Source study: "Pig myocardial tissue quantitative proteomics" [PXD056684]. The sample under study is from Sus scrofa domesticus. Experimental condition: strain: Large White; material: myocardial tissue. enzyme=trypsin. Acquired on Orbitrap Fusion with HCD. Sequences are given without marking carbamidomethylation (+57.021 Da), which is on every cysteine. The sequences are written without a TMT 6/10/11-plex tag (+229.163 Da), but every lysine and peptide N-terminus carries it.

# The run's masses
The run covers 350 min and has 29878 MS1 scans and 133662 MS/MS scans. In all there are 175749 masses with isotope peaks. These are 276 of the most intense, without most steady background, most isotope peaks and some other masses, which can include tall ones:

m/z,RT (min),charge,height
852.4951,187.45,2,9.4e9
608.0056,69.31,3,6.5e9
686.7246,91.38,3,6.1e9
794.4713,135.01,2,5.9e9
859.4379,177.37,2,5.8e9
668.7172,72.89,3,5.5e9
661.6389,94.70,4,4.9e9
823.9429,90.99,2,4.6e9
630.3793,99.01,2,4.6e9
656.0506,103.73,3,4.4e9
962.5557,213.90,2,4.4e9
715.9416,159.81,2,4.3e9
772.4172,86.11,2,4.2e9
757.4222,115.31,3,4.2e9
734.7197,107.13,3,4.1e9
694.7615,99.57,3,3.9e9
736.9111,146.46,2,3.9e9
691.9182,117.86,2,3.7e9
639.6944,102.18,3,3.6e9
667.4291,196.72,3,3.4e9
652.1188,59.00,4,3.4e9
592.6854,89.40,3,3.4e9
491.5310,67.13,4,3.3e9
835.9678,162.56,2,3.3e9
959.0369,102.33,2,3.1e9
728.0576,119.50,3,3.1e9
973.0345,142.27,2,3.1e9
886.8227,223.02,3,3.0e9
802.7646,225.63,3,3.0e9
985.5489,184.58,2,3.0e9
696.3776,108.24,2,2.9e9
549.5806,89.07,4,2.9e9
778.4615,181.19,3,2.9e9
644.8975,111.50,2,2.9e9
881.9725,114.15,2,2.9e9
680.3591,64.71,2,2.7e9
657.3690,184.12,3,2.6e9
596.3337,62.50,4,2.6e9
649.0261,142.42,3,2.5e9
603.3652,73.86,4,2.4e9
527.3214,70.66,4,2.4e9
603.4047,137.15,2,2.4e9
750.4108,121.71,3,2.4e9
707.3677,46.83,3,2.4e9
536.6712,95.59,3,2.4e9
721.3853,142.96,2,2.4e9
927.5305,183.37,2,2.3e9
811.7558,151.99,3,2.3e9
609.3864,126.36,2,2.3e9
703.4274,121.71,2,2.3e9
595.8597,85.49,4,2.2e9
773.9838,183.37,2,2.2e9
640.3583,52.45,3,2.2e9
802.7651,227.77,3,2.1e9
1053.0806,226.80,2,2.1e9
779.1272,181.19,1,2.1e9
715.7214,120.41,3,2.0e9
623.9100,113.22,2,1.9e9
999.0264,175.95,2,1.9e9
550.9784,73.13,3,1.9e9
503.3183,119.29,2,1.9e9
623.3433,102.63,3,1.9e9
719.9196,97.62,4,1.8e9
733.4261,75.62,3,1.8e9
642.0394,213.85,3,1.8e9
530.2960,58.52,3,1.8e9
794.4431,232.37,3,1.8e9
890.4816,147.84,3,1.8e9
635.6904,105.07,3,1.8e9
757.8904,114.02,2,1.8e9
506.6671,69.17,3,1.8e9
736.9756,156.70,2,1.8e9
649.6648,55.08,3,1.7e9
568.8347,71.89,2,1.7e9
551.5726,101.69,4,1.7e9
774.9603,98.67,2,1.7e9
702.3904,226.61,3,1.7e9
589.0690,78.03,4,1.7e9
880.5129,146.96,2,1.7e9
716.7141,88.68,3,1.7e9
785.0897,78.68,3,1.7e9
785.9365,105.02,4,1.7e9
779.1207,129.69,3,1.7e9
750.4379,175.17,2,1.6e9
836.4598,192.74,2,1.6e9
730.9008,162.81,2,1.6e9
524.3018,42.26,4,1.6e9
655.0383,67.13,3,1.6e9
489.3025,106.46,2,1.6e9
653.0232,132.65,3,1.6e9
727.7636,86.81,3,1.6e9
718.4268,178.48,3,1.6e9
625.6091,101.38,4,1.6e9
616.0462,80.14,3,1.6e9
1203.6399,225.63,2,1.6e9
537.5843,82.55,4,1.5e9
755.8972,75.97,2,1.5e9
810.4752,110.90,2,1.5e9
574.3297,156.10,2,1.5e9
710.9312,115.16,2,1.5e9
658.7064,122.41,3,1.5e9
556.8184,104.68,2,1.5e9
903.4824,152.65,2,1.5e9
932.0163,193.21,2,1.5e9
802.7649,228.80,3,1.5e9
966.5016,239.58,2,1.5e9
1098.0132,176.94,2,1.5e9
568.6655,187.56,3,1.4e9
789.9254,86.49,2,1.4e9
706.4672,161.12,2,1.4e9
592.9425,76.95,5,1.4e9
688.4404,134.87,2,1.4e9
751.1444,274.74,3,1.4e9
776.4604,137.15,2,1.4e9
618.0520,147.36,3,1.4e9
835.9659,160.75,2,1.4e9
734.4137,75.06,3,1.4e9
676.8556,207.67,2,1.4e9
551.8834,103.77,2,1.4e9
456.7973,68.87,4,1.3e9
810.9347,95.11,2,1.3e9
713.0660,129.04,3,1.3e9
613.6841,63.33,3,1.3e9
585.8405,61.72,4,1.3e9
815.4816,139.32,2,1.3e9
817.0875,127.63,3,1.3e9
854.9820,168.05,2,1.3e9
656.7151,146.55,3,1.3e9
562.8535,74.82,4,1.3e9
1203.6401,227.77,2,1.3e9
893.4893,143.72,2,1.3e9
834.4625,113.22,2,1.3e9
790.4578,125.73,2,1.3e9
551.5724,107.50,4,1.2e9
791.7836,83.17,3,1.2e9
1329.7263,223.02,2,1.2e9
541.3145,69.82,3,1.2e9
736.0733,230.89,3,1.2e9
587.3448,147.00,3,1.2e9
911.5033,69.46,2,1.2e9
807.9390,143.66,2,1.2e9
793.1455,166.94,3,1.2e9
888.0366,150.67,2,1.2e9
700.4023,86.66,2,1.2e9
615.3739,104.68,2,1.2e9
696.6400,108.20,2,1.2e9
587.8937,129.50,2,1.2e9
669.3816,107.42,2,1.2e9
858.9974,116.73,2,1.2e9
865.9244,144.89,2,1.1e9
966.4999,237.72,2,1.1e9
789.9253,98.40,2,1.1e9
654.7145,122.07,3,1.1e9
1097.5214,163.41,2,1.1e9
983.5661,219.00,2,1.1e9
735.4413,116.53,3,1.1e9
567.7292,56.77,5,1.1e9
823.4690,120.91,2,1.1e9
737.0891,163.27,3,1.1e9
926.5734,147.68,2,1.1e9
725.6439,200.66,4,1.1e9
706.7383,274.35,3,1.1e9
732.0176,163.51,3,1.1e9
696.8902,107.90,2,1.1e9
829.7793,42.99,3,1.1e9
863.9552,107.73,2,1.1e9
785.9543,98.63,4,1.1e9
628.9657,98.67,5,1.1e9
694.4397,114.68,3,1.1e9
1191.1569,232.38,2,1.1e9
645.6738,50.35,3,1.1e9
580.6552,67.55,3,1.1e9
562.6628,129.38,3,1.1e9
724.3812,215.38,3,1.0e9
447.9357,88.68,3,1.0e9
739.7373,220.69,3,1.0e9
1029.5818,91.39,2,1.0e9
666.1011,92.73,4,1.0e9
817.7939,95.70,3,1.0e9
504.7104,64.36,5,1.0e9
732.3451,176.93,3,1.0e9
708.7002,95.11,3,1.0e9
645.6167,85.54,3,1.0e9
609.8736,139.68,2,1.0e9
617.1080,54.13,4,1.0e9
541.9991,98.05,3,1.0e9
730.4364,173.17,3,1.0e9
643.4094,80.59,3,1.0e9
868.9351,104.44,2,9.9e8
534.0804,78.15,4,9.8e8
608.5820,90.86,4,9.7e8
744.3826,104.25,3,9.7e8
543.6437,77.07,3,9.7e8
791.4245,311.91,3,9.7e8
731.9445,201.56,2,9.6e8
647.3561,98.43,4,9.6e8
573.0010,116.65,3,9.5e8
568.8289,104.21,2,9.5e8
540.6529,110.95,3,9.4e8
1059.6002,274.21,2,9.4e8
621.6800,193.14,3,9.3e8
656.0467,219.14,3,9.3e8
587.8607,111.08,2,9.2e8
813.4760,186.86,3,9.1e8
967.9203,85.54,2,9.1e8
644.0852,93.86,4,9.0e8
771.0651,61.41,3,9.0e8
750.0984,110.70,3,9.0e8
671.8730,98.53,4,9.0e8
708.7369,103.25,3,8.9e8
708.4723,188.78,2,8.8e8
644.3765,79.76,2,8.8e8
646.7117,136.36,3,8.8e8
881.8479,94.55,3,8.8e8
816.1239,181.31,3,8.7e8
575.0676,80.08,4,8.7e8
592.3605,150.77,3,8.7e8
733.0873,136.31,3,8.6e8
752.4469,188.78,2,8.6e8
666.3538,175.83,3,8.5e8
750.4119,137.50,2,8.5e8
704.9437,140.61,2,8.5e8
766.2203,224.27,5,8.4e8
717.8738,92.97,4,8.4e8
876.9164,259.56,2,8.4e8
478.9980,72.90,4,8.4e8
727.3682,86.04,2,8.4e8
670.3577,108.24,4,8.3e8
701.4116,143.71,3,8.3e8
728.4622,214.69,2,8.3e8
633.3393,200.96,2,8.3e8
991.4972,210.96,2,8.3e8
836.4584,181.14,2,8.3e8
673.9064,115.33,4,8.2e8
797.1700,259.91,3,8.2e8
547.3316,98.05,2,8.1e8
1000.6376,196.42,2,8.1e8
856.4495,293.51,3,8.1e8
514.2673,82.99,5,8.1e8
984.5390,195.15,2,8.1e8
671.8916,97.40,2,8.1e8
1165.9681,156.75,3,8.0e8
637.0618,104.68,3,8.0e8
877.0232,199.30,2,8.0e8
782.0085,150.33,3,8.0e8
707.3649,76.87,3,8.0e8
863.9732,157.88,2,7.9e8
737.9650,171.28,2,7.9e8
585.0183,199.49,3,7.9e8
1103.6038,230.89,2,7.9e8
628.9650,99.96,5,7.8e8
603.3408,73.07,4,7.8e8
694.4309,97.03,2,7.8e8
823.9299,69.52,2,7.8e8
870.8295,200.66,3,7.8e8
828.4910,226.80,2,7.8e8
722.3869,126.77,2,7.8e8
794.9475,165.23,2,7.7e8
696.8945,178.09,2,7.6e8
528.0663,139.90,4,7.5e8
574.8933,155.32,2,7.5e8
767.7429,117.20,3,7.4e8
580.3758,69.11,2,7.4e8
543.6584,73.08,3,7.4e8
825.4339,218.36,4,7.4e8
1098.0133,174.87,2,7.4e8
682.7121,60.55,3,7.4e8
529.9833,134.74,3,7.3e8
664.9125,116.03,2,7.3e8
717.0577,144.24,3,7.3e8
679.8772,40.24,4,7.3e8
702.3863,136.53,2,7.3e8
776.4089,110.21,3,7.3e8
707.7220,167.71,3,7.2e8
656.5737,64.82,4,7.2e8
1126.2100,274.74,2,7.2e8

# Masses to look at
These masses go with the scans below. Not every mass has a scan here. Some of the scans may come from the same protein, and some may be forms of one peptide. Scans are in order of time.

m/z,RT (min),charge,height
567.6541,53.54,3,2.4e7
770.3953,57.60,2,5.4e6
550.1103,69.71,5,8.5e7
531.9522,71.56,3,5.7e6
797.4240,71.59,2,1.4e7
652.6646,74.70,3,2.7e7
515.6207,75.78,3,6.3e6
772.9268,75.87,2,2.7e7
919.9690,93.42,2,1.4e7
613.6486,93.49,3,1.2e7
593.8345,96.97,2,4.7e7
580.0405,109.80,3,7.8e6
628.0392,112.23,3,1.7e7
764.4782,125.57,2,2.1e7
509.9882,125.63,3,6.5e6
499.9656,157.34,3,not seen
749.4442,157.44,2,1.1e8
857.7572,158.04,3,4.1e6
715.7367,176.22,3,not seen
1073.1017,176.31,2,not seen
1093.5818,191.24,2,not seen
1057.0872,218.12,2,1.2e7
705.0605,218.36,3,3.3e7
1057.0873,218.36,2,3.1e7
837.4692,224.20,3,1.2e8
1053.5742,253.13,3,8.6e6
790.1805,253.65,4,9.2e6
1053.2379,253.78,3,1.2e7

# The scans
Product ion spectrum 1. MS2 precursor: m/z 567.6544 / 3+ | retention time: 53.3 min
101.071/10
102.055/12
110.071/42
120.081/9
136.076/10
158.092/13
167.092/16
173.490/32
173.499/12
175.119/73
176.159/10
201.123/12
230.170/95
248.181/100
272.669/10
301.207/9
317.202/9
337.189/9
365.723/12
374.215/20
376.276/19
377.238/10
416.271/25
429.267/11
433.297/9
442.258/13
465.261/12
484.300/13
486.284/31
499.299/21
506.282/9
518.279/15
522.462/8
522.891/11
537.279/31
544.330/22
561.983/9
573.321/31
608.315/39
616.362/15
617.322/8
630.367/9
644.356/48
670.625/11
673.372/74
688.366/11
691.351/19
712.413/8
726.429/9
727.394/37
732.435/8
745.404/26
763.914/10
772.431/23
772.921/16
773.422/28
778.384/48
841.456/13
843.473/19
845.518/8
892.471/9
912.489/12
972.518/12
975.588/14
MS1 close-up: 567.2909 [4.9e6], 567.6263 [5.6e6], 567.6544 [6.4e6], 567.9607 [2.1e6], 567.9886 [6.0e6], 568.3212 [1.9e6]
Labelled peaks: y1 +R = 175.119, y5 = 630.367, y8++ +AEV = 465.261, b1 +S = 317.202, b2 +V = 416.271, b3 +Q = 544.330, b4 +E = 673.372, b6 +VA = 843.473, b7 +E = 972.518, b12++ = 763.914, y1-NH3 = 158.092, y4-NH3 = 484.300, y6-NH3 = 712.413, y7-NH3 = 841.456, y8-NH3 = 912.489, y9-NH3++ = 506.282, precursor-NH3+++ = 561.983, immonium Q = 101.071, immonium E = 102.055, intact tag = 230.170
Proposed peptides:
- SVQEVAEVEAVRR (0.99)
From: Plectin (A0A480MMV1)
Another precursor seems to contribute: AGAGSATLSM[Oxidation]AYAGAR (3+), giving y4 = 374.215, b3 = 429.267, b4 = 486.284, y5 = 537.279, b5 = 573.321, y6 = 608.315, b6 = 644.356, b7 = 745.404

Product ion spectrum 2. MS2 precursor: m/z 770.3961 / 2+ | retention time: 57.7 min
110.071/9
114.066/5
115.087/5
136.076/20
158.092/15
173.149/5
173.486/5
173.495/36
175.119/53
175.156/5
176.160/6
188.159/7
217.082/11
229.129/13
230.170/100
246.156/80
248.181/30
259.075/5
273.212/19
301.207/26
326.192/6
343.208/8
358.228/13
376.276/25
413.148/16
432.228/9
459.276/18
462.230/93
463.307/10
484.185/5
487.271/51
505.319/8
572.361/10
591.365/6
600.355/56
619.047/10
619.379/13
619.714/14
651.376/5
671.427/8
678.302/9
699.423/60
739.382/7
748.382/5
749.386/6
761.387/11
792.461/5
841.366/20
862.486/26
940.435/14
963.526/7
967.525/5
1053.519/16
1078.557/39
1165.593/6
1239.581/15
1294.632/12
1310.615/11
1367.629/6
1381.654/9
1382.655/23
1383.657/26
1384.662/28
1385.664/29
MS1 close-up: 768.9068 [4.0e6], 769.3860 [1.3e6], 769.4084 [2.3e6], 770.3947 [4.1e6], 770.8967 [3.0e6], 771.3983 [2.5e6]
Labelled peaks: y1 +R = 175.119, y2 +A = 246.156, y4 +SE = 462.230, y6 +TD = 678.302, y7 +Y = 841.366, y8 +V = 940.435, y9 +L = 1053.519, y11 +GE = 1239.581, b1 +A = 301.207, b2 +G = 358.228, b3 +E = 487.271, b4 +L = 600.355, b5 +V = 699.423, b6 +Y = 862.486, b7 +T = 963.526, b8 +D = 1078.557, b9 +S = 1165.593, b10 +E = 1294.632, y1-NH3 = 158.092, y2-NH3 = 229.129, a1 = 273.212, a3 = 459.276, a4 = 572.361, a5 = 671.427, precursor-H2O++ = 761.387, internal TD = 217.082, immonium Y = 136.076, intact tag = 230.170
Proposed peptides:
- AGELVYTDSEAR (0.99)
From: Plectin (A0A480MMV1)

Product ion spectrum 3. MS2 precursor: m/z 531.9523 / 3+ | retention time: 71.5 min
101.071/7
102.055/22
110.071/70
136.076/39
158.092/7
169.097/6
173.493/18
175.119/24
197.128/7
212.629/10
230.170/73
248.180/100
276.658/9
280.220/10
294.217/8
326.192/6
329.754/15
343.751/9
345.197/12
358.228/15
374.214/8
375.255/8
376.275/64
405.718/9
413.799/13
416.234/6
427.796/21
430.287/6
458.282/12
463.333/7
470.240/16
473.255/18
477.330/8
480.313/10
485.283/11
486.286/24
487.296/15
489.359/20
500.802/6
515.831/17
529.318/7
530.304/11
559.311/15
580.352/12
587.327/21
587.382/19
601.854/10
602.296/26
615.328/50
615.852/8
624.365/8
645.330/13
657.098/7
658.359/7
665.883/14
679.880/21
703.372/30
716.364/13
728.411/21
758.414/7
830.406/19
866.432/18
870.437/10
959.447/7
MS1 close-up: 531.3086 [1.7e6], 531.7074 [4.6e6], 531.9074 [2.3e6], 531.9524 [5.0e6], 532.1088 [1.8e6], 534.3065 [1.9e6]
Labelled peaks: y1 +R = 175.119, y3 +QA = 374.214, y4 +L = 487.296, y6 +SE = 703.372, y7 +Y = 866.432, b1 +Q = 358.228, b2 +Q = 486.286, b3 +E = 615.328, b4 +L = 728.411, y1-NH3 = 158.092, immonium Q = 101.071, immonium E = 102.055, immonium Y = 136.076, intact tag = 230.170
Proposed peptides:
- QQELYSELQAR (0.99)
From: Plectin (A0A480MMV1)

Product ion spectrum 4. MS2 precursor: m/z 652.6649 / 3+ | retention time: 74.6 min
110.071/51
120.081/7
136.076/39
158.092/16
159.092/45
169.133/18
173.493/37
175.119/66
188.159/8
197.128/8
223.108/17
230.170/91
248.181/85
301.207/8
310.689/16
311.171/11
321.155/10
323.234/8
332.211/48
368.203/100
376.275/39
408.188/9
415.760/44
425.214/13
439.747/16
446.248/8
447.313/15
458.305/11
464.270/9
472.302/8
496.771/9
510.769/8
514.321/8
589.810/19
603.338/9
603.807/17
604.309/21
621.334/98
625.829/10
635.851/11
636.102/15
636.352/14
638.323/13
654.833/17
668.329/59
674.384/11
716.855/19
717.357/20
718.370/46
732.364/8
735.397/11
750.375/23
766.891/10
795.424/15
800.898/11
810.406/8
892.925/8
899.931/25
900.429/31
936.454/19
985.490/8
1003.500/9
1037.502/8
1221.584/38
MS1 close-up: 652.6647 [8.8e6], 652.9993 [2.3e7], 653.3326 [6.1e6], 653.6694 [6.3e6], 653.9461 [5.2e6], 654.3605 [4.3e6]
Labelled peaks: y1 +R = 175.119, y3 +SY = 425.214, y5 +PV = 621.334, y5++ = 311.171, y6 +E = 750.375, y7 +W = 936.454, y8 +T = 1037.502, y10 +PS = 1221.584, b1 +A = 301.207, b2 +Y = 464.270, b3++ +R = 310.689, b4 +D = 735.397, b4++ = 368.203, b7++ +PST = 510.769, b8++ +W = 603.807, b9++ +E = 668.329, b10++ +P = 716.855, y1-NH3 = 158.092, y2-NH3 = 321.155, y3-NH3 = 408.188, y5-NH3 = 604.309, y6-H2O = 732.364, b3-NH3 = 603.338, b4-NH3 = 718.370, b7-NH3 = 1003.500, b12-H2O++ = 800.898, internal PV-CO = 169.133, internal PV = 197.128, immonium Y = 136.076, immonium W = 159.092, intact tag = 230.170, b10++ 13C = 717.357
Proposed peptides:
- AYRDPSTWEPVSYR (0.99)
From: Plectin (A0A480MMV1)

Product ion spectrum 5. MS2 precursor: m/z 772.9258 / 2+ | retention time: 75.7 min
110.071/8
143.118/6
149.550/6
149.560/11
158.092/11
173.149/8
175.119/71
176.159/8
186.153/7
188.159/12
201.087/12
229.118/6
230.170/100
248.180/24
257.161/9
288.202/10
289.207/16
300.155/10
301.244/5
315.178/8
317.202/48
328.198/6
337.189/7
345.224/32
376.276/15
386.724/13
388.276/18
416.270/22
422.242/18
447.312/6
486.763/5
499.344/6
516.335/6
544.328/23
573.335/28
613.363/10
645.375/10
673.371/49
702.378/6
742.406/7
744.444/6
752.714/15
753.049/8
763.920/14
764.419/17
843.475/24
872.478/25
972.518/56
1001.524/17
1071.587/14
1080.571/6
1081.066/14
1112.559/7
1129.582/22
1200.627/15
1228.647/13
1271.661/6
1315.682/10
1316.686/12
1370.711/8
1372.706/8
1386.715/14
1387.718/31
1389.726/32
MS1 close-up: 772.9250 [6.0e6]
Compared with scan 1, this peptide measures about 156.10 Da lighter. Shared peaks include scan 1's b1, b2, b3, b4, b6, b7 and y1.
Labelled peaks: y1 +R = 175.119, y3 +AV = 345.224, y5 +VE = 573.335, y6 +E = 702.378, y8 +VA = 872.478, y9 +E = 1001.524, y10 +Q = 1129.582, y11 +V = 1228.647, b1 +S = 317.202, b2 +V = 416.270, b3 +Q = 544.328, b4 +E = 673.371, b6 +VA = 843.475, b7 +E = 972.518, b8 +V = 1071.587, b9 +E = 1200.627, b10 +A = 1271.661, y1-NH3 = 158.092, y2-NH3 = 257.161, y3-NH3 = 328.198, y10-NH3 = 1112.559, a1 = 289.207, a2 = 388.276, a3 = 516.335, a4 = 645.375, precursor-H2O++ = 763.920, precursor-NH3++ = 764.419, internal AE = 201.087, internal EV = 229.118, internal EVA = 300.155, intact tag = 230.170
Proposed peptides:
- SVQEVAEVEAVR (0.99)
From: Plectin (A0A480MMV1)

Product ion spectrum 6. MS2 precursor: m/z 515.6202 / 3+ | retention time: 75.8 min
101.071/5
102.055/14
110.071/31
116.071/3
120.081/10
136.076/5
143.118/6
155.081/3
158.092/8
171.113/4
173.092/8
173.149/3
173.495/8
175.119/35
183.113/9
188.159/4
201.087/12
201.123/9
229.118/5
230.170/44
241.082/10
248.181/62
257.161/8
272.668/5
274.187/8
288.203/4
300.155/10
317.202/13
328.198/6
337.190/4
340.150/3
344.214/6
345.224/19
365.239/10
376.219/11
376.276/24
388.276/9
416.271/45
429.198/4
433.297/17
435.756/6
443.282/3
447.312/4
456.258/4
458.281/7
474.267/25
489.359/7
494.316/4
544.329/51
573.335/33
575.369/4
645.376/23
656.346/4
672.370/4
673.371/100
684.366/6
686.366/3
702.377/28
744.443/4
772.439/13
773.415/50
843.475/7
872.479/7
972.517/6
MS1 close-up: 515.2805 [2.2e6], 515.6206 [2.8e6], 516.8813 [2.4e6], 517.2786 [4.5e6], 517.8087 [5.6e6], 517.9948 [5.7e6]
Same neutral mass as scan 5, at another charge and at about the same time. Recurring here: scan 5's b4, b6, b7, y1, y3, y5, y6 and y8.
Labelled peaks: y1 +R = 175.119, y2 +V = 274.187, y3 +A = 345.224, y4 +E = 474.267, y5 +V = 573.335, y6 +E = 702.377, y7 +A = 773.415, y8 +V = 872.479, b1 +S = 317.202, b2 +V = 416.271, b3 +Q = 544.329, b4 +E = 673.371, b5 +V = 772.439, b6 +A = 843.475, b7 +E = 972.517, y1-NH3 = 158.092, y2-NH3 = 257.161, y3-NH3 = 328.198, y4-H2O = 456.258, y6-H2O = 684.366, b4-NH3 = 656.346, a2 = 388.276, a4 = 645.376, a5 = 744.443, internal VA-CO = 143.118, internal VA = 171.113, internal AE-CO = 173.092, internal AE = 201.087, internal EV-CO = 201.123, internal EV = 229.118, internal EVA = 300.155, internal EVAE = 429.198, immonium Q = 101.071, immonium E = 102.055, intact tag = 230.170
Proposed peptides:
- SVQEVAEVEAVR (0.99)
From: Plectin (A0A480MMV1)

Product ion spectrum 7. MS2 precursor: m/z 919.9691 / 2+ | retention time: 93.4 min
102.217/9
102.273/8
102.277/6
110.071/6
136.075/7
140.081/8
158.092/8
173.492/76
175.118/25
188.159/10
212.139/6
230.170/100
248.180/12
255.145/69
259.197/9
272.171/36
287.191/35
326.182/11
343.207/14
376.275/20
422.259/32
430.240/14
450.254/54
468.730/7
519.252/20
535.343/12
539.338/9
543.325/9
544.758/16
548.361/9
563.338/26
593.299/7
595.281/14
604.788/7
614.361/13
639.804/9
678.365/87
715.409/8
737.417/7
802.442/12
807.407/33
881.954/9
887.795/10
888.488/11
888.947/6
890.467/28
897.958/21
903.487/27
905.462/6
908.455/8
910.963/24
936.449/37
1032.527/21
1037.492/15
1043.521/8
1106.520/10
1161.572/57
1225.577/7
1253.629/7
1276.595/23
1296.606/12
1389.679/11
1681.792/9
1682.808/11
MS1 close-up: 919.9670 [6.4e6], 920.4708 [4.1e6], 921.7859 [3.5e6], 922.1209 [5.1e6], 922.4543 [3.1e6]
Labelled peaks: y1 +R = 175.118, y2 +P = 272.171, y3 +A = 343.207, y4 +S = 430.240, y5 +L = 543.325, y6 +A = 614.361, y7 +T = 715.409, y8 +S = 802.442, y9 +T = 903.487, y10 +E = 1032.527, y11 +E = 1161.572, y12 +D = 1276.595, y13 +L = 1389.679, b1 +G = 287.191, b2 +Y = 450.254, b3 +L = 563.338, b4 +D = 678.365, b5 +E = 807.407, b6 +E = 936.449, b7 +T = 1037.492, b9 +ST = 1225.577, b10 +A = 1296.606, y1-NH3 = 158.092, y2-NH3 = 255.145, y3-NH3 = 326.182, b8-H2O = 1106.520, a1 = 259.197, a2 = 422.259, a3 = 535.343, a6 = 908.455, precursor-H2O++ = 910.963, immonium Y = 136.075, intact tag = 230.170
Proposed peptides:
- GYLDEETSTALSAPR (0.99)
From: Plectin (A0A480MMV1)

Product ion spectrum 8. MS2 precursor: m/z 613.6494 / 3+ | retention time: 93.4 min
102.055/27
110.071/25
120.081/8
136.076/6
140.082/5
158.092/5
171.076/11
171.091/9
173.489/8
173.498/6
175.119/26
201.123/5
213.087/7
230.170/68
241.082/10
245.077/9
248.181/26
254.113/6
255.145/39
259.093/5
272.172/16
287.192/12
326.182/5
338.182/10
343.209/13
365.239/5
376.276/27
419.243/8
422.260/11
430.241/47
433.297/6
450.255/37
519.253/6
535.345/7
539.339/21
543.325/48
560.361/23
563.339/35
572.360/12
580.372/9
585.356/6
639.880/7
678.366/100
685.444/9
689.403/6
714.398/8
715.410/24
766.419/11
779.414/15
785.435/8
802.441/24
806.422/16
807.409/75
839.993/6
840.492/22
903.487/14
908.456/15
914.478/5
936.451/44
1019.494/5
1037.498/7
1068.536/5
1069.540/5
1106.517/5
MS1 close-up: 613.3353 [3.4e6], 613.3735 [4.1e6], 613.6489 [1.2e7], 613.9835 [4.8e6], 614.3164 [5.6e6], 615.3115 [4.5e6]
Same neutral mass as scan 7, at another charge and at about the same time. Recurring here: scan 7's y1, y2, y3, y4, y5, y7, y8 and y9.
Labelled peaks: y1 +R = 175.119, y2 +P = 272.172, y3 +A = 343.209, y4 +S = 430.241, y5 +L = 543.325, y7 +TA = 715.410, y8 +S = 802.441, y9 +T = 903.487, b1 +G = 287.192, b2 +Y = 450.255, b3 +L = 563.339, b4 +D = 678.366, b5 +E = 807.409, b6 +E = 936.451, b7 +T = 1037.498, y1-NH3 = 158.092, y2-NH3 = 255.145, y3-NH3 = 326.182, b7-H2O = 1019.494, b8-H2O = 1106.517, a2 = 422.260, a3 = 535.345, a5 = 779.414, a6 = 908.456, internal LS = 201.123, internal EE-H2O = 241.082, internal DE = 245.077, internal EE = 259.093, immonium E = 102.055, immonium Y = 136.076, intact tag = 230.170
Proposed peptides:
- GYLDEETSTALSAPR (0.99)
From: Plectin (A0A480MMV1)

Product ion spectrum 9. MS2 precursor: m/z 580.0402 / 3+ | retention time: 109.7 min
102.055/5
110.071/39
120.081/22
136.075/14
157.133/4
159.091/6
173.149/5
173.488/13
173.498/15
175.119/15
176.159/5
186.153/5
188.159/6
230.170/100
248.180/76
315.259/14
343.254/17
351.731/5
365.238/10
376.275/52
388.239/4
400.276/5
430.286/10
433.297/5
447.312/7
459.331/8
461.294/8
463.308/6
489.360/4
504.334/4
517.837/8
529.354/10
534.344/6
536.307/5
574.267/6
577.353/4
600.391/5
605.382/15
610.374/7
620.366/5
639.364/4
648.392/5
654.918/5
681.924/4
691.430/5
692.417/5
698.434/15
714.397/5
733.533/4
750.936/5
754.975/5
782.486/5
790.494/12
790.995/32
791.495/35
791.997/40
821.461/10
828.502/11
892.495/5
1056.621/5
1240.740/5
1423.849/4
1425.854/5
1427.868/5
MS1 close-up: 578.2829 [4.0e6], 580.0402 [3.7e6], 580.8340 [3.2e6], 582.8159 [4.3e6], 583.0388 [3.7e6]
Labelled peaks: y1 +K = 376.275, y2 +K = 733.533, y4++ +AL = 459.331, y6++ +YE = 605.382, y7++ +V = 654.918, y8++ +S = 698.434, b1 +L = 343.254, b2 +S = 430.286, b3 +V = 529.354, b4 +Y = 692.417, b5 +E = 821.461, b6 +A = 892.495, b8++ +LK = 681.924, a1 = 315.259, immonium E = 102.055, immonium Y = 136.075, intact tag = 230.170
Proposed peptides:
- LSVYEALKK (0.99)
From: Plectin (A0A480MMV1)

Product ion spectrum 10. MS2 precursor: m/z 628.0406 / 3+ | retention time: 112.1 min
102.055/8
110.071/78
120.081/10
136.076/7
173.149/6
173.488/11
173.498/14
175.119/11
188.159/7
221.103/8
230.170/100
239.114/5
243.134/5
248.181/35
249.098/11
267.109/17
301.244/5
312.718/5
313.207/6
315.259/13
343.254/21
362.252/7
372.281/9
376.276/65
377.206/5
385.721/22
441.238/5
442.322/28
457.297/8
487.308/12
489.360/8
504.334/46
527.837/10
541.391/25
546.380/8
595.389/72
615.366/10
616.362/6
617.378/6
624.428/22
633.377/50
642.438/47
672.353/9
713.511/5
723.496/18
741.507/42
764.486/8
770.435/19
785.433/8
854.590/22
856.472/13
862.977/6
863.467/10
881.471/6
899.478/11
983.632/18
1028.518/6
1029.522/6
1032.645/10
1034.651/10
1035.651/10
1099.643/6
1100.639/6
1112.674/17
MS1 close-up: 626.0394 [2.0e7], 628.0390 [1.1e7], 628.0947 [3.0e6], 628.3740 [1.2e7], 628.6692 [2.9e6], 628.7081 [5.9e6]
Labelled peaks: y1 +K = 376.276, y2 +Q = 504.334, y3 +E = 633.377, y4 +H = 770.435, y4++ = 385.721, y5 +E = 899.478, y6 +E = 1028.518, b1 +I = 343.254, b2 +V = 442.322, b3 +V = 541.391, b4 +T = 642.438, b5 +V = 741.507, b6 +L = 854.590, b7 +E = 983.632, b8 +E = 1112.674, y2-NH3 = 487.308, y3-H2O = 615.366, y4-NH3++ = 377.206, y5-H2O = 881.471, y5-H2O++ = 441.238, b4-H2O = 624.428, b5-H2O = 723.496, a1 = 315.259, a5 = 713.511, internal EH-CO = 239.114, internal LE = 243.134, internal EH-H2O = 249.098, internal EH = 267.109, immonium E = 102.055, immonium H = 110.071, intact tag = 230.170, y6 13C = 1029.522
Proposed peptides:
- IVVTVLEEHEQK (0.99)
From: Plectin (A0A480MMV1)

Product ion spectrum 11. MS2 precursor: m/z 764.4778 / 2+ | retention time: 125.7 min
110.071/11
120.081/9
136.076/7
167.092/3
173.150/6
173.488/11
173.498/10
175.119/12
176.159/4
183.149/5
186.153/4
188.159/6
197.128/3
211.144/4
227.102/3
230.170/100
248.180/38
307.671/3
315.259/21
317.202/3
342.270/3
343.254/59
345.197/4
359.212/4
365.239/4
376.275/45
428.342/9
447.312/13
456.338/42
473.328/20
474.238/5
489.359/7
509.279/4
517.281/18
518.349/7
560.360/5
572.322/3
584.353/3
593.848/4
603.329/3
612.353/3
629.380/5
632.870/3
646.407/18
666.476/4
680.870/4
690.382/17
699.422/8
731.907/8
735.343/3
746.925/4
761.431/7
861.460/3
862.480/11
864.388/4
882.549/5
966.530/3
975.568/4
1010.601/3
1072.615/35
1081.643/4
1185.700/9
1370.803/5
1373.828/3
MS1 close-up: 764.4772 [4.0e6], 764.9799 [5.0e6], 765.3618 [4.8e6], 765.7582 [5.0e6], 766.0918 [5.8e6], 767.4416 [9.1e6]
Labelled peaks: y1 +K = 376.275, y2 +A = 447.312, y3 +A = 518.349, y4 +Q = 646.407, y5 +D = 761.431, y6 +T = 862.480, y7 +L = 975.568, y8 +P = 1072.615, y9 +L = 1185.700, b1 +L = 343.254, b2 +L = 456.338, b4 +PL = 666.476, b6 +TD = 882.549, b7 +Q = 1010.601, b8 +A = 1081.643, y4-NH3 = 629.380, y9-H2O++ = 584.353, a1 = 315.259, a2 = 428.342, internal LP-CO = 183.149, internal LP = 211.144, intact tag = 230.170
Proposed peptides:
- LLPLTDQAAK (0.99)
From: Plectin (A0A480MMV1)

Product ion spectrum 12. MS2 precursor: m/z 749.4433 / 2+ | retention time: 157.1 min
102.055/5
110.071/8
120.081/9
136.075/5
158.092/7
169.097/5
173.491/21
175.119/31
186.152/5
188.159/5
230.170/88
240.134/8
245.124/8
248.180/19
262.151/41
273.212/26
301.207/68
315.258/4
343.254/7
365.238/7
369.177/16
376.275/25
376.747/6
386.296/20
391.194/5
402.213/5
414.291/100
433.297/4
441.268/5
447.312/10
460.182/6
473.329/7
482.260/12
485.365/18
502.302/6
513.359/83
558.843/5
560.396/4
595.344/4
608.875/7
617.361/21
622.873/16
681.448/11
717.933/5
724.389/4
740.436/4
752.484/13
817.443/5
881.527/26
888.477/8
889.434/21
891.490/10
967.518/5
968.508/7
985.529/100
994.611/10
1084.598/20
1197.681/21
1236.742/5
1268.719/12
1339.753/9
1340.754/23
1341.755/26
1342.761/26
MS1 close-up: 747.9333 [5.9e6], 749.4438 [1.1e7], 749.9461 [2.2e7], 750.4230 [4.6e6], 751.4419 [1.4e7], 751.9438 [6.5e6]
Labelled peaks: y1 +R = 175.119, y2 +S = 262.151, y3 +E = 391.194, y5 +LL = 617.361, y7 +AE = 817.443, y8 +A = 888.477, y9 +P = 985.529, y10 +V = 1084.598, y11 +L = 1197.681, b1 +A = 301.207, b2 +L = 414.291, b3 +V = 513.359, b5 +PA = 681.448, b6 +A = 752.484, b7 +E = 881.527, b8 +L = 994.611, b10 +LE = 1236.742, y1-NH3 = 158.092, y2-NH3 = 245.124, y9-H2O = 967.518, y9-NH3 = 968.508, a1 = 273.212, a2 = 386.296, a3 = 485.365, precursor-H2O++ = 740.436, internal PA = 169.097, internal PAA = 240.134, internal PAAE = 369.177, internal PAAEL = 482.260, internal PAAELL = 595.344, immonium E = 102.055, intact tag = 230.170
Proposed peptides:
- ALVPAAELLESR (0.99)
From: Plectin (A0A480MMV1)

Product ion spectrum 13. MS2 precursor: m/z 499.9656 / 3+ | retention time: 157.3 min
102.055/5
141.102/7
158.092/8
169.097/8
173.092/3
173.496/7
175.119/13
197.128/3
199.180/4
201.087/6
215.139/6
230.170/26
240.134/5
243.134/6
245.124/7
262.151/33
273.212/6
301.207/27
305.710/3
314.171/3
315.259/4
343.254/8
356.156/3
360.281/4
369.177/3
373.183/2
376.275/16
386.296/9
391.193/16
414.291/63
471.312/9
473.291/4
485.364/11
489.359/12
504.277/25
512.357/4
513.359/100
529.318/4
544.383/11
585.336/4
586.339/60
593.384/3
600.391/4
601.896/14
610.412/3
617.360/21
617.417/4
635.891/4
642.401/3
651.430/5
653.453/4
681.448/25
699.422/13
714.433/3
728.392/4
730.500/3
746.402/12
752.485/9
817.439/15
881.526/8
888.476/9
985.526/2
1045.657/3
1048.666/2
The same neutral mass as scan 12, in a different charge state and at about the same time. Recurring here: that scan's b7, y1, y2, y3, y5, y7, y8 and y9.
Labelled peaks: y1 +R = 175.119, y2 +S = 262.151, y3 +E = 391.193, y4 +L = 504.277, y5 +L = 617.360, y6 +E = 746.402, y7 +A = 817.439, y8 +A = 888.476, y9 +P = 985.526, b1 +A = 301.207, b2 +L = 414.291, b3 +V = 513.359, b4 +P = 610.412, b5 +A = 681.448, b6 +A = 752.485, b7 +E = 881.526, y1-NH3 = 158.092, y2-NH3 = 245.124, y3-H2O = 373.183, y6-H2O = 728.392, a1 = 273.212, a2 = 386.296, a3 = 485.364, a5 = 653.453, internal PA-CO = 141.102, internal PA = 169.097, internal AE-CO = 173.092, internal VP = 197.128, internal AE = 201.087, internal EL-CO = 215.139, internal PAA = 240.134, internal EL = 243.134, internal AEL = 314.171, internal PAAE = 369.177, immonium E = 102.055, intact tag = 230.170
Proposed peptides:
- ALVPAAELLESR (0.99)
From: Plectin (A0A480MMV1)

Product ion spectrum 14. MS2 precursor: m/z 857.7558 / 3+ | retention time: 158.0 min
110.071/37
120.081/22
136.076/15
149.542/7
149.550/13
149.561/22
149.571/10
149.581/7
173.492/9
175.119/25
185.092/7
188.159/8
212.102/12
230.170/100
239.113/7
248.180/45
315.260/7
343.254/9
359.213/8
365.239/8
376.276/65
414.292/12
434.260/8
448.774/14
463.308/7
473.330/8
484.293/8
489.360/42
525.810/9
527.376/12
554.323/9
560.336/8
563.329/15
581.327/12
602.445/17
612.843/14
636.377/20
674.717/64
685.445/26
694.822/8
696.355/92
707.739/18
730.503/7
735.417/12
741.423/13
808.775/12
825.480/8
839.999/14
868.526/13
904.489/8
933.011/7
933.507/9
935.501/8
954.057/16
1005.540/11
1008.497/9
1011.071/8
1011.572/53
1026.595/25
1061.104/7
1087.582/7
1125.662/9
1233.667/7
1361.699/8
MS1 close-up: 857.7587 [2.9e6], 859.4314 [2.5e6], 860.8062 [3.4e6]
Labelled peaks: y1 +R = 175.119, b2 +GF = 434.260, b3 +F = 581.327, b4 +D = 696.355, b7 +PNT = 1008.497, b10++ +HEN = 694.822, y6-CH4SO = 741.423, y7-CH4SO = 904.489, y8-CH4SO = 1005.540, y11-CH4SO = 1361.699, immonium H = 110.071, immonium F = 120.081, immonium Y = 136.076, intact tag = 230.170
Proposed peptides:
- GFFDPNTHENLTYM[Oxidation]QLLER with an M+1 precursor (0.50)
From: Plectin (A0A480MMV1), if the peptide is right

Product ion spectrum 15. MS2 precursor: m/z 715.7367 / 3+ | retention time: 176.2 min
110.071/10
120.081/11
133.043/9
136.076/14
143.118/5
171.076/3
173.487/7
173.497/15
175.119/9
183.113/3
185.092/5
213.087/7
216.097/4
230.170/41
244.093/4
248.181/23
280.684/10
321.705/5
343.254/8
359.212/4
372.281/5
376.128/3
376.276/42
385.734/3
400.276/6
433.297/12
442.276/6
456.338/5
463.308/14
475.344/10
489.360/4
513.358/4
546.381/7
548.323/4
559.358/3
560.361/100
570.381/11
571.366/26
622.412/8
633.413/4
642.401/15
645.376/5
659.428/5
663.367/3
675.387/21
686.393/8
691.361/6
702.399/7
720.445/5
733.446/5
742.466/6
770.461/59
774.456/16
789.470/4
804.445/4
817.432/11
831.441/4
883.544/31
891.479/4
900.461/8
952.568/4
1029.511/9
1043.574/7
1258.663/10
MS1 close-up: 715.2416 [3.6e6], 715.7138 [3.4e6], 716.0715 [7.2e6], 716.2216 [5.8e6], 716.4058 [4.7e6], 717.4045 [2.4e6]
Labelled peaks: y1 +K = 376.276, y2 +S = 463.308, y3 +P = 560.361, y3++ = 280.684, y4 +D = 675.387, y5 +V = 774.456, b1 +L = 343.254, b2 +L = 456.338, b3 +D = 571.366, b4 +A = 642.401, b5 +Q = 770.461, b6 +L = 883.544, b7 +C = 1043.574, b10 +TGG = 1258.663, a5 = 742.466, internal PS = 185.092, internal DP = 213.087, internal TGG = 216.097, internal CTGG = 376.128, immonium C(cam) = 133.043, intact tag = 230.170
Proposed peptides:
- LLDAQLCTGGIVDPSK (0.99)
From: Plectin (A0A480MMV1)

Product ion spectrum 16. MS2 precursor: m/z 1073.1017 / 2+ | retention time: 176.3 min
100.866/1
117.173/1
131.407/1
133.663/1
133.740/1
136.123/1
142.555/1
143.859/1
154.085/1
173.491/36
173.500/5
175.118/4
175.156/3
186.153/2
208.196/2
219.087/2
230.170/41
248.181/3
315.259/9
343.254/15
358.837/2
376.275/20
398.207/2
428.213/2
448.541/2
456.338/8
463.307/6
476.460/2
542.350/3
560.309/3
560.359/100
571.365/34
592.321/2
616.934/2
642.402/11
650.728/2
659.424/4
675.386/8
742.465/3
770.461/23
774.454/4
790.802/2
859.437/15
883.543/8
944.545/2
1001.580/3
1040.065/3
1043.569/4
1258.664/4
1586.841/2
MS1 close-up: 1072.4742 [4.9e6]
The same neutral mass as scan 15, in a different charge state and at about the same time. Shared peaks include scan 15's b6, b7, b10, y1, y2, y3, y4 and y5.
Labelled peaks: y1 +K = 376.275, y2 +S = 463.307, y3 +P = 560.359, y4 +D = 675.386, y5 +V = 774.454, y8 +GGI = 1001.580, b1 +L = 343.254, b2 +L = 456.338, b3 +D = 571.365, b4 +A = 642.402, b5 +Q = 770.461, b6 +L = 883.543, b7 +C = 1043.569, b10 +TGG = 1258.664, y3-H2O = 542.350, a1 = 315.259, a5 = 742.465, internal LDAQ = 428.213, intact tag = 230.170
Proposed peptides:
- LLDAQLCTGGIVDPSK (0.99)
From: Plectin (A0A480MMV1)

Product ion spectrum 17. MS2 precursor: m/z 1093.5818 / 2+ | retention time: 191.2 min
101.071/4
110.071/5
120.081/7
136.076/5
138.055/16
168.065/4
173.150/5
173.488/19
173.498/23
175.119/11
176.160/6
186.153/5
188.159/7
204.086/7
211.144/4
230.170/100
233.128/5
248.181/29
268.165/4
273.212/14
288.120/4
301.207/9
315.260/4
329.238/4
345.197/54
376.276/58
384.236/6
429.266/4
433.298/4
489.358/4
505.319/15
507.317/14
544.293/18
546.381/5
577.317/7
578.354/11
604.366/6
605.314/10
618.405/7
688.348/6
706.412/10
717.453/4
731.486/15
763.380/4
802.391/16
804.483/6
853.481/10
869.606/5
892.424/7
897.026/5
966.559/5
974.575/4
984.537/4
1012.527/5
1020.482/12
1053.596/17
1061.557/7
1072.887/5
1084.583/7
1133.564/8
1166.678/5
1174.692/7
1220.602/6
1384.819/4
Labelled peaks: y1 +K = 376.276, y2 +M = 507.317, y3 +A = 578.354, y4 +Q = 706.412, y5 +F = 853.481, y6 +L = 966.559, y7 +S = 1053.596, y8 +I = 1166.678, b1 +D = 345.197, b3 +PY = 605.314, b5 +TG = 763.380, b6 +E = 892.424, b7 +Q = 1020.482, b8 +I = 1133.564, b9 +S = 1220.602, b4-H2O = 688.348, a3 = 577.317, precursor-H2O++ = 1084.583, internal TGE = 288.120, immonium Q = 101.071, immonium F = 120.081, immonium Y = 136.076, intact tag = 230.170
Proposed peptides:
- DPYTGEQISLFQAMK (0.99)
From: Plectin (A0A480MMV1)

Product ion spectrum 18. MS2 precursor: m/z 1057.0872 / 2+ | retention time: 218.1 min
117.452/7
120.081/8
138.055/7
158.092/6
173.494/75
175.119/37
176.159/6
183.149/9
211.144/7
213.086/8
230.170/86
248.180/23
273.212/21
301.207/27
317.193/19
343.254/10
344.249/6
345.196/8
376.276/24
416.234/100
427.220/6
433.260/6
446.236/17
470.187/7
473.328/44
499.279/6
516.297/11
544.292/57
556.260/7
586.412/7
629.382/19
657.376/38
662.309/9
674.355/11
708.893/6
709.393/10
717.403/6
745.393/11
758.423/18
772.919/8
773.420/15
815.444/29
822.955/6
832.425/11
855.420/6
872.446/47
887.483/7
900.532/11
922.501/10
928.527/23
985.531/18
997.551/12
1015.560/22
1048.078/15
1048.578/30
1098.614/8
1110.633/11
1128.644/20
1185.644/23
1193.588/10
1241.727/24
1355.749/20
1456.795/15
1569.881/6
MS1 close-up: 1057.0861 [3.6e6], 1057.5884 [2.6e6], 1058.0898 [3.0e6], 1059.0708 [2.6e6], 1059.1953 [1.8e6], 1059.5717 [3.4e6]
Labelled peaks: y1 +R = 175.119, y3 +AA = 317.193, y4 +E = 446.236, y6 +SE = 662.309, y8 +PL = 872.446, y9 +L = 985.531, y10 +L = 1098.614, y11 +S = 1185.644, y13 +GL = 1355.749, y14 +T = 1456.795, y15 +L = 1569.881, b1 +A = 301.207, b2 +D = 416.234, b3 +Q = 544.292, b4 +L = 657.376, b5 +T = 758.423, b6 +G = 815.444, b7 +L = 928.527, b8 +S = 1015.560, b9 +L = 1128.644, b10 +L = 1241.727, y1-NH3 = 158.092, y8-NH3 = 855.420, b8-H2O = 997.551, b9-H2O = 1110.633, a1 = 273.212, a3 = 516.297, a4 = 629.382, a7 = 900.532, precursor-H2O++ = 1048.078, precursor-NH3++ = 1048.578, internal LP-CO = 183.149, internal LP = 211.144, internal PLSE = 427.220, internal PLSEE = 556.260, intact tag = 230.170
Proposed peptides:
- ADQLTGLSLLPLSEEAAR (0.99)
From: Plectin (A0A480MMV1)

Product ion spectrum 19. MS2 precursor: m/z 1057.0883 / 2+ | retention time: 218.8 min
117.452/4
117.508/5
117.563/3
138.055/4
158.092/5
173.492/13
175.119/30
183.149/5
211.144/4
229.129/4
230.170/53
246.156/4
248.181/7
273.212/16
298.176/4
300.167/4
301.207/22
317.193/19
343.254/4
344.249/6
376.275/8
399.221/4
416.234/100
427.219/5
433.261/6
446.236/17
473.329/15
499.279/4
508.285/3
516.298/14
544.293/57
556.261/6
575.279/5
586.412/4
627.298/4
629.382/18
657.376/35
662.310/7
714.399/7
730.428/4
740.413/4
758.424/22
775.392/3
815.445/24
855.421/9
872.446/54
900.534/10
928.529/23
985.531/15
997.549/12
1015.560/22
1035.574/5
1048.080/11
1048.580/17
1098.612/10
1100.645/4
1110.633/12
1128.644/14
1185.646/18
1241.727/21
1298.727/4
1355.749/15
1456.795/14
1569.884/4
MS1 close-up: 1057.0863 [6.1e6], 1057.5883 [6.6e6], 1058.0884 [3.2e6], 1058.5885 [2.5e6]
Same precursor as scan 18. The peaks in common include scan 18's y6, y8, y9, y10, y11, y13, y14 and y15.
Labelled peaks: y1 +R = 175.119, y2 +A = 246.156, y3 +A = 317.193, y4 +E = 446.236, y5 +E = 575.279, y6 +S = 662.310, y7 +L = 775.392, y8 +P = 872.446, y9 +L = 985.531, y10 +L = 1098.612, y11 +S = 1185.646, y12 +L = 1298.727, y13 +G = 1355.749, y14 +T = 1456.795, y15 +L = 1569.884, b1 +A = 301.207, b2 +D = 416.234, b3 +Q = 544.293, b4 +L = 657.376, b5 +T = 758.424, b6 +G = 815.445, b7 +L = 928.529, b8 +S = 1015.560, b9 +L = 1128.644, b10 +L = 1241.727, y1-NH3 = 158.092, y2-NH3 = 229.129, y3-NH3 = 300.167, y8-NH3 = 855.421, b5-H2O = 740.413, b8-H2O = 997.549, b9-H2O = 1110.633, a1 = 273.212, a3 = 516.298, a4 = 629.382, a5 = 730.428, a7 = 900.534, a9 = 1100.645, precursor-H2O++ = 1048.080, precursor-NH3++ = 1048.580, internal LP-CO = 183.149, internal LP = 211.144, internal PLS = 298.176, internal PLSE = 427.219, internal PLSEE = 556.261, internal PLSEEA = 627.298, intact tag = 230.170
Proposed peptides:
- ADQLTGLSLLPLSEEAAR (0.99)
From: Plectin (A0A480MMV1)

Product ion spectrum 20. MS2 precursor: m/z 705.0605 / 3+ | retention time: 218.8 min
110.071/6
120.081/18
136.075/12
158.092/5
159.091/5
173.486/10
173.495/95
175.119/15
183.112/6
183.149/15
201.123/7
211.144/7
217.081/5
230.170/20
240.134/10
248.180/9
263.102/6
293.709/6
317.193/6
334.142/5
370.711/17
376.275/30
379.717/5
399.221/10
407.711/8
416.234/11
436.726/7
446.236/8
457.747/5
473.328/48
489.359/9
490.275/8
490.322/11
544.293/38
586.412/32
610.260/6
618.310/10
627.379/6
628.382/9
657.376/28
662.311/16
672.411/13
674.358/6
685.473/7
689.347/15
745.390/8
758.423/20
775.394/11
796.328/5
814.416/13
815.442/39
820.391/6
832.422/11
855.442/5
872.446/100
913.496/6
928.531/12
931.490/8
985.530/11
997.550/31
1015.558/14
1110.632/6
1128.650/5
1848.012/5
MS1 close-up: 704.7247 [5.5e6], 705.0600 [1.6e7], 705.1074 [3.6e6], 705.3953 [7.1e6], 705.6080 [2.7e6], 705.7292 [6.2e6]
The same neutral mass as scan 18, in a different charge state. Shared peaks include scan 18's b8, b9, y1, y3, y4, y6, y8 and y9.
Labelled peaks: y1 +R = 175.119, y3 +AA = 317.193, y4 +E = 446.236, y6 +SE = 662.311, y7 +L = 775.394, y8 +P = 872.446, y8++ = 436.726, y9 +L = 985.530, b2 +AD = 416.234, b3 +Q = 544.293, b4 +L = 657.376, b5 +T = 758.423, b6 +G = 815.442, b7 +L = 928.531, b8 +S = 1015.558, b9 +L = 1128.650, y1-NH3 = 158.092, b8-H2O = 997.550, b9-H2O = 1110.632, internal LS-H2O = 183.112, internal LP-CO = 183.149, internal LS = 201.123, internal LP = 211.144, internal SE = 217.081, intact tag = 230.170
Proposed peptides:
- ADQLTGLSLLPLSEEAAR (0.99)
From: Plectin (A0A480MMV1)

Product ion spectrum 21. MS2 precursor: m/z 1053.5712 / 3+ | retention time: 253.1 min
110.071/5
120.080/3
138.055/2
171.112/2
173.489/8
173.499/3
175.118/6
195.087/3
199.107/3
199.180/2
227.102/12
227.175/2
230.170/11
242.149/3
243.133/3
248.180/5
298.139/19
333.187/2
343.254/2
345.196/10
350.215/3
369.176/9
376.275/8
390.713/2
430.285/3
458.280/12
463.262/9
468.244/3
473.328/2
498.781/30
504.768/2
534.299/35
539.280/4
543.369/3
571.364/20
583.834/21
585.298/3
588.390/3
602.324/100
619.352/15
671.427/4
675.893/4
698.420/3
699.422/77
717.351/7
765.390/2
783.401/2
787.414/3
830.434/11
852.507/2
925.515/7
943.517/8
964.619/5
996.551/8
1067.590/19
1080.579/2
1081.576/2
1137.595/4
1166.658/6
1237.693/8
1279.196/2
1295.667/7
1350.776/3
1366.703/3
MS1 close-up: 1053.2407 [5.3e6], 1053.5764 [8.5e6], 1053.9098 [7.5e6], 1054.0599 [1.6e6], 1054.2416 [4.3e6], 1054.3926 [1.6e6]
Labelled peaks: y1 +R = 175.118, y3 +SA = 333.187, y6 +PAT = 602.324, y7 +D = 717.351, y8 +I = 830.434, y9 +I = 943.517, y10 +H = 1080.579, y11 +G = 1137.595, y13 +GT = 1295.667, y14 +A = 1366.703, y16++ +AQ = 783.401, y22++ = 1081.576, b1 +D = 345.196, b2 +L = 458.280, b3 +L = 571.364, b4 +Q = 699.422, b6 +PE = 925.515, b7 +A = 996.551, b8 +A = 1067.590, b9 +V = 1166.658, b10 +A = 1237.693, b11 +L = 1350.776, y6-NH3 = 585.298, y9-H2O++ = 463.262, a2 = 430.285, a3 = 543.369, a4 = 671.427, internal AV = 171.112, internal GH = 195.087, internal PE-CO = 199.107, internal LL-CO = 199.180, internal PE = 227.102, internal LL = 227.175, internal LQ = 242.149, internal LE = 243.133, internal PEA = 298.139, internal PEAA = 369.176, internal LQPE = 468.244, internal PEAAVA = 539.280, immonium H = 110.071, intact tag = 230.170
Proposed peptides:
- DLLQPEAAVALLEAQAGTGHIIDPATSAR with an M+1 precursor (0.90)
From: Plectin (A0A480MMV1)

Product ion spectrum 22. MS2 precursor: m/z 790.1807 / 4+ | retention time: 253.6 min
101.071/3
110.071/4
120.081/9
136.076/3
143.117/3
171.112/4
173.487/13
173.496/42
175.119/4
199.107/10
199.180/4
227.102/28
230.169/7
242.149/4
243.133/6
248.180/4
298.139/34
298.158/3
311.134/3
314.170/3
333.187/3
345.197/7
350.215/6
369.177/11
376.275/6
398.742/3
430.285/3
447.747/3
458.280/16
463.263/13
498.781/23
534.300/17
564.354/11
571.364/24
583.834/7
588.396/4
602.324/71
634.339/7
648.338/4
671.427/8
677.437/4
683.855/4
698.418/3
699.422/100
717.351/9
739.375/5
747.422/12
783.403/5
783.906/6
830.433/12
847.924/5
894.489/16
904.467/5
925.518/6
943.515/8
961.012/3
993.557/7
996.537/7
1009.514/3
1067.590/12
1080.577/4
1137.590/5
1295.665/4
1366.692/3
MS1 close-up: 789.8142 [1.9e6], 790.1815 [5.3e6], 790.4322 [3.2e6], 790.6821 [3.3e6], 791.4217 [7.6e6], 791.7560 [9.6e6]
Labelled peaks: y1 +R = 175.119, y3 +SA = 333.187, y6 +PAT = 602.324, y7 +D = 717.351, y8 +I = 830.433, y9 +I = 943.515, y10 +H = 1080.577, y11 +G = 1137.590, y13 +GT = 1295.665, y13++ = 648.338, y14 +A = 1366.692, y14++ = 683.855, y16++ +AQ = 783.403, y17++ +E = 847.924, y18++ +L = 904.467, y19++ +L = 961.012, b1 +D = 345.197, b2 +L = 458.280, b3 +L = 571.364, b4 +Q = 699.422, b6 +PE = 925.518, b8 +AA = 1067.590, y15-NH3++ = 739.375, a2 = 430.285, a4 = 671.427, internal AV-CO = 143.117, internal AV = 171.112, internal PE-CO = 199.107, internal PE = 227.102, internal LQ = 242.149, internal LE = 243.133, internal PEA = 298.139, internal LEA = 314.170, internal PEAA = 369.177, immonium Q = 101.071, immonium H = 110.071, intact tag = 230.169, y16++ 13C = 783.906
Proposed peptides:
- DLLQPEAAVALLEAQAGTGHIIDPATSAR (0.99)
From: Plectin (A0A480MMV1)

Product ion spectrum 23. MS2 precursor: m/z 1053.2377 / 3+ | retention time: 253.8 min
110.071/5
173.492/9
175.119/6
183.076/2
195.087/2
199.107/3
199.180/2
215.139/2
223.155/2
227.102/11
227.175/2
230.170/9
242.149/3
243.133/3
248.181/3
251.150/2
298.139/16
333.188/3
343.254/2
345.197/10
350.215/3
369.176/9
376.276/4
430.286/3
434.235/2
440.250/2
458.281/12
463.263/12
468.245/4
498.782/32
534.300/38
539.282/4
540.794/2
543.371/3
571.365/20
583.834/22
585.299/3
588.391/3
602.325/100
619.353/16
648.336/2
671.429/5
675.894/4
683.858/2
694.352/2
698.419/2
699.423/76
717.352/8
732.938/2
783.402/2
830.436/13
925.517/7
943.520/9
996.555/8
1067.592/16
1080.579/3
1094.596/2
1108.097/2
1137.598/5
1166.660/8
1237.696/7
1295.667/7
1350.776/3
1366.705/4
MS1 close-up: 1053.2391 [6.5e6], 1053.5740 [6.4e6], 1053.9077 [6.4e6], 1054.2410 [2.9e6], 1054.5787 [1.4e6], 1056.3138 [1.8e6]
Same neutral mass as scan 22, at another charge and at about the same time. The peaks in common include that scan's y9, y10, y11, y13, y13++, y14, y14++ and y16++.
Labelled peaks: y1 +R = 175.119, y3 +SA = 333.188, y4 +T = 434.235, y6 +PA = 602.325, y7 +D = 717.352, y8 +I = 830.436, y9 +I = 943.520, y10 +H = 1080.579, y10++ = 540.794, y11 +G = 1137.598, y13 +GT = 1295.667, y13++ = 648.336, y14 +A = 1366.705, y14++ = 683.858, y16++ +AQ = 783.402, b1 +D = 345.197, b2 +L = 458.281, b3 +L = 571.365, b4 +Q = 699.423, b6 +PE = 925.517, b7 +A = 996.555, b8 +A = 1067.592, b9 +V = 1166.660, b10 +A = 1237.696, b11 +L = 1350.776, b20++ = 1108.097, y6-NH3 = 585.299, a2 = 430.286, a3 = 543.371, a4 = 671.429, internal GH = 195.087, internal PE-CO = 199.107, internal LL-CO = 199.180, internal LE-CO = 215.139, internal HI-CO = 223.155, internal PE = 227.102, internal LL = 227.175, internal LQ = 242.149, internal LE = 243.133, internal HI = 251.150, internal PEA = 298.139, internal PEAA = 369.176, internal LQPE = 468.245, internal PEAAVA = 539.282, immonium H = 110.071, intact tag = 230.170
Proposed peptides:
- DLLQPEAAVALLEAQAGTGHIIDPATSAR (0.99)
From: Plectin (A0A480MMV1)

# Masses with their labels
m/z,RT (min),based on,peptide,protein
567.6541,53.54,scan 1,SVQEVAEVEAVRR,Plectin (A0A480MMV1)
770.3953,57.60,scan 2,AGELVYTDSEAR,Plectin (A0A480MMV1)
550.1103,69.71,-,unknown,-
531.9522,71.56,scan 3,QQELYSELQAR,Plectin (A0A480MMV1)
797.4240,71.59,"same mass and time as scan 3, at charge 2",QQELYSELQAR,Plectin (A0A480MMV1)
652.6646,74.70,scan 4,AYRDPSTWEPVSYR,Plectin (A0A480MMV1)
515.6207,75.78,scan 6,SVQEVAEVEAVR,Plectin (A0A480MMV1)
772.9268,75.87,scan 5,SVQEVAEVEAVR,Plectin (A0A480MMV1)
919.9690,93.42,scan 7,GYLDEETSTALSAPR,Plectin (A0A480MMV1)
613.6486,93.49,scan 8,GYLDEETSTALSAPR,Plectin (A0A480MMV1)
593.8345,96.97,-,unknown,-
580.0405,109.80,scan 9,LSVYEALKK,Plectin (A0A480MMV1)
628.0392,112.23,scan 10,IVVTVLEEHEQK,Plectin (A0A480MMV1)
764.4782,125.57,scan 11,LLPLTDQAAK,Plectin (A0A480MMV1)
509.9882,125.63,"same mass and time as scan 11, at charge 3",LLPLTDQAAK,Plectin (A0A480MMV1)
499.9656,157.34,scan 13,ALVPAAELLESR,Plectin (A0A480MMV1)
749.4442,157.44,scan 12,ALVPAAELLESR,Plectin (A0A480MMV1)
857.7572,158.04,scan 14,GFFDPNTHENLTYM[Oxidation]QLLER with an M+1 precursor (uncertain),"Plectin (A0A480MMV1), if the peptide is right"
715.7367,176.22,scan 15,LLDAQLCTGGIVDPSK,Plectin (A0A480MMV1)
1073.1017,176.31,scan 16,LLDAQLCTGGIVDPSK,Plectin (A0A480MMV1)
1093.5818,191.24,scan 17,DPYTGEQISLFQAMK,Plectin (A0A480MMV1)
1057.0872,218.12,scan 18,ADQLTGLSLLPLSEEAAR,Plectin (A0A480MMV1)
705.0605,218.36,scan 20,ADQLTGLSLLPLSEEAAR,Plectin (A0A480MMV1)
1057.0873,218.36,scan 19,ADQLTGLSLLPLSEEAAR,Plectin (A0A480MMV1)
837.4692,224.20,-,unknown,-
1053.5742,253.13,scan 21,DLLQPEAAVALLEAQAGTGHIIDPATSAR with an M+1 precursor,Plectin (A0A480MMV1)
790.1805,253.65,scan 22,DLLQPEAAVALLEAQAGTGHIIDPATSAR,Plectin (A0A480MMV1)
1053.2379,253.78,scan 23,DLLQPEAAVALLEAQAGTGHIIDPATSAR,Plectin (A0A480MMV1)

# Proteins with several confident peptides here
- Scans 1, 2, 3, 4, 5, 6, 7, 8, 9, 10, 11, 12, 13, 15, 16, 17, 18, 19, 20, 21, 22 and 23: 14 peptides of Plectin (A0A480MMV1). These scans cover residues 2790-2804, 2892-2913, 2969-2980, 2990-3001, 3017-3029, 3049-3086, 3144-3159, 3172-3186, 3191-3204, 3212-3229 and 3232-3242 of its 4558 residues. Scan 14 may belong here too.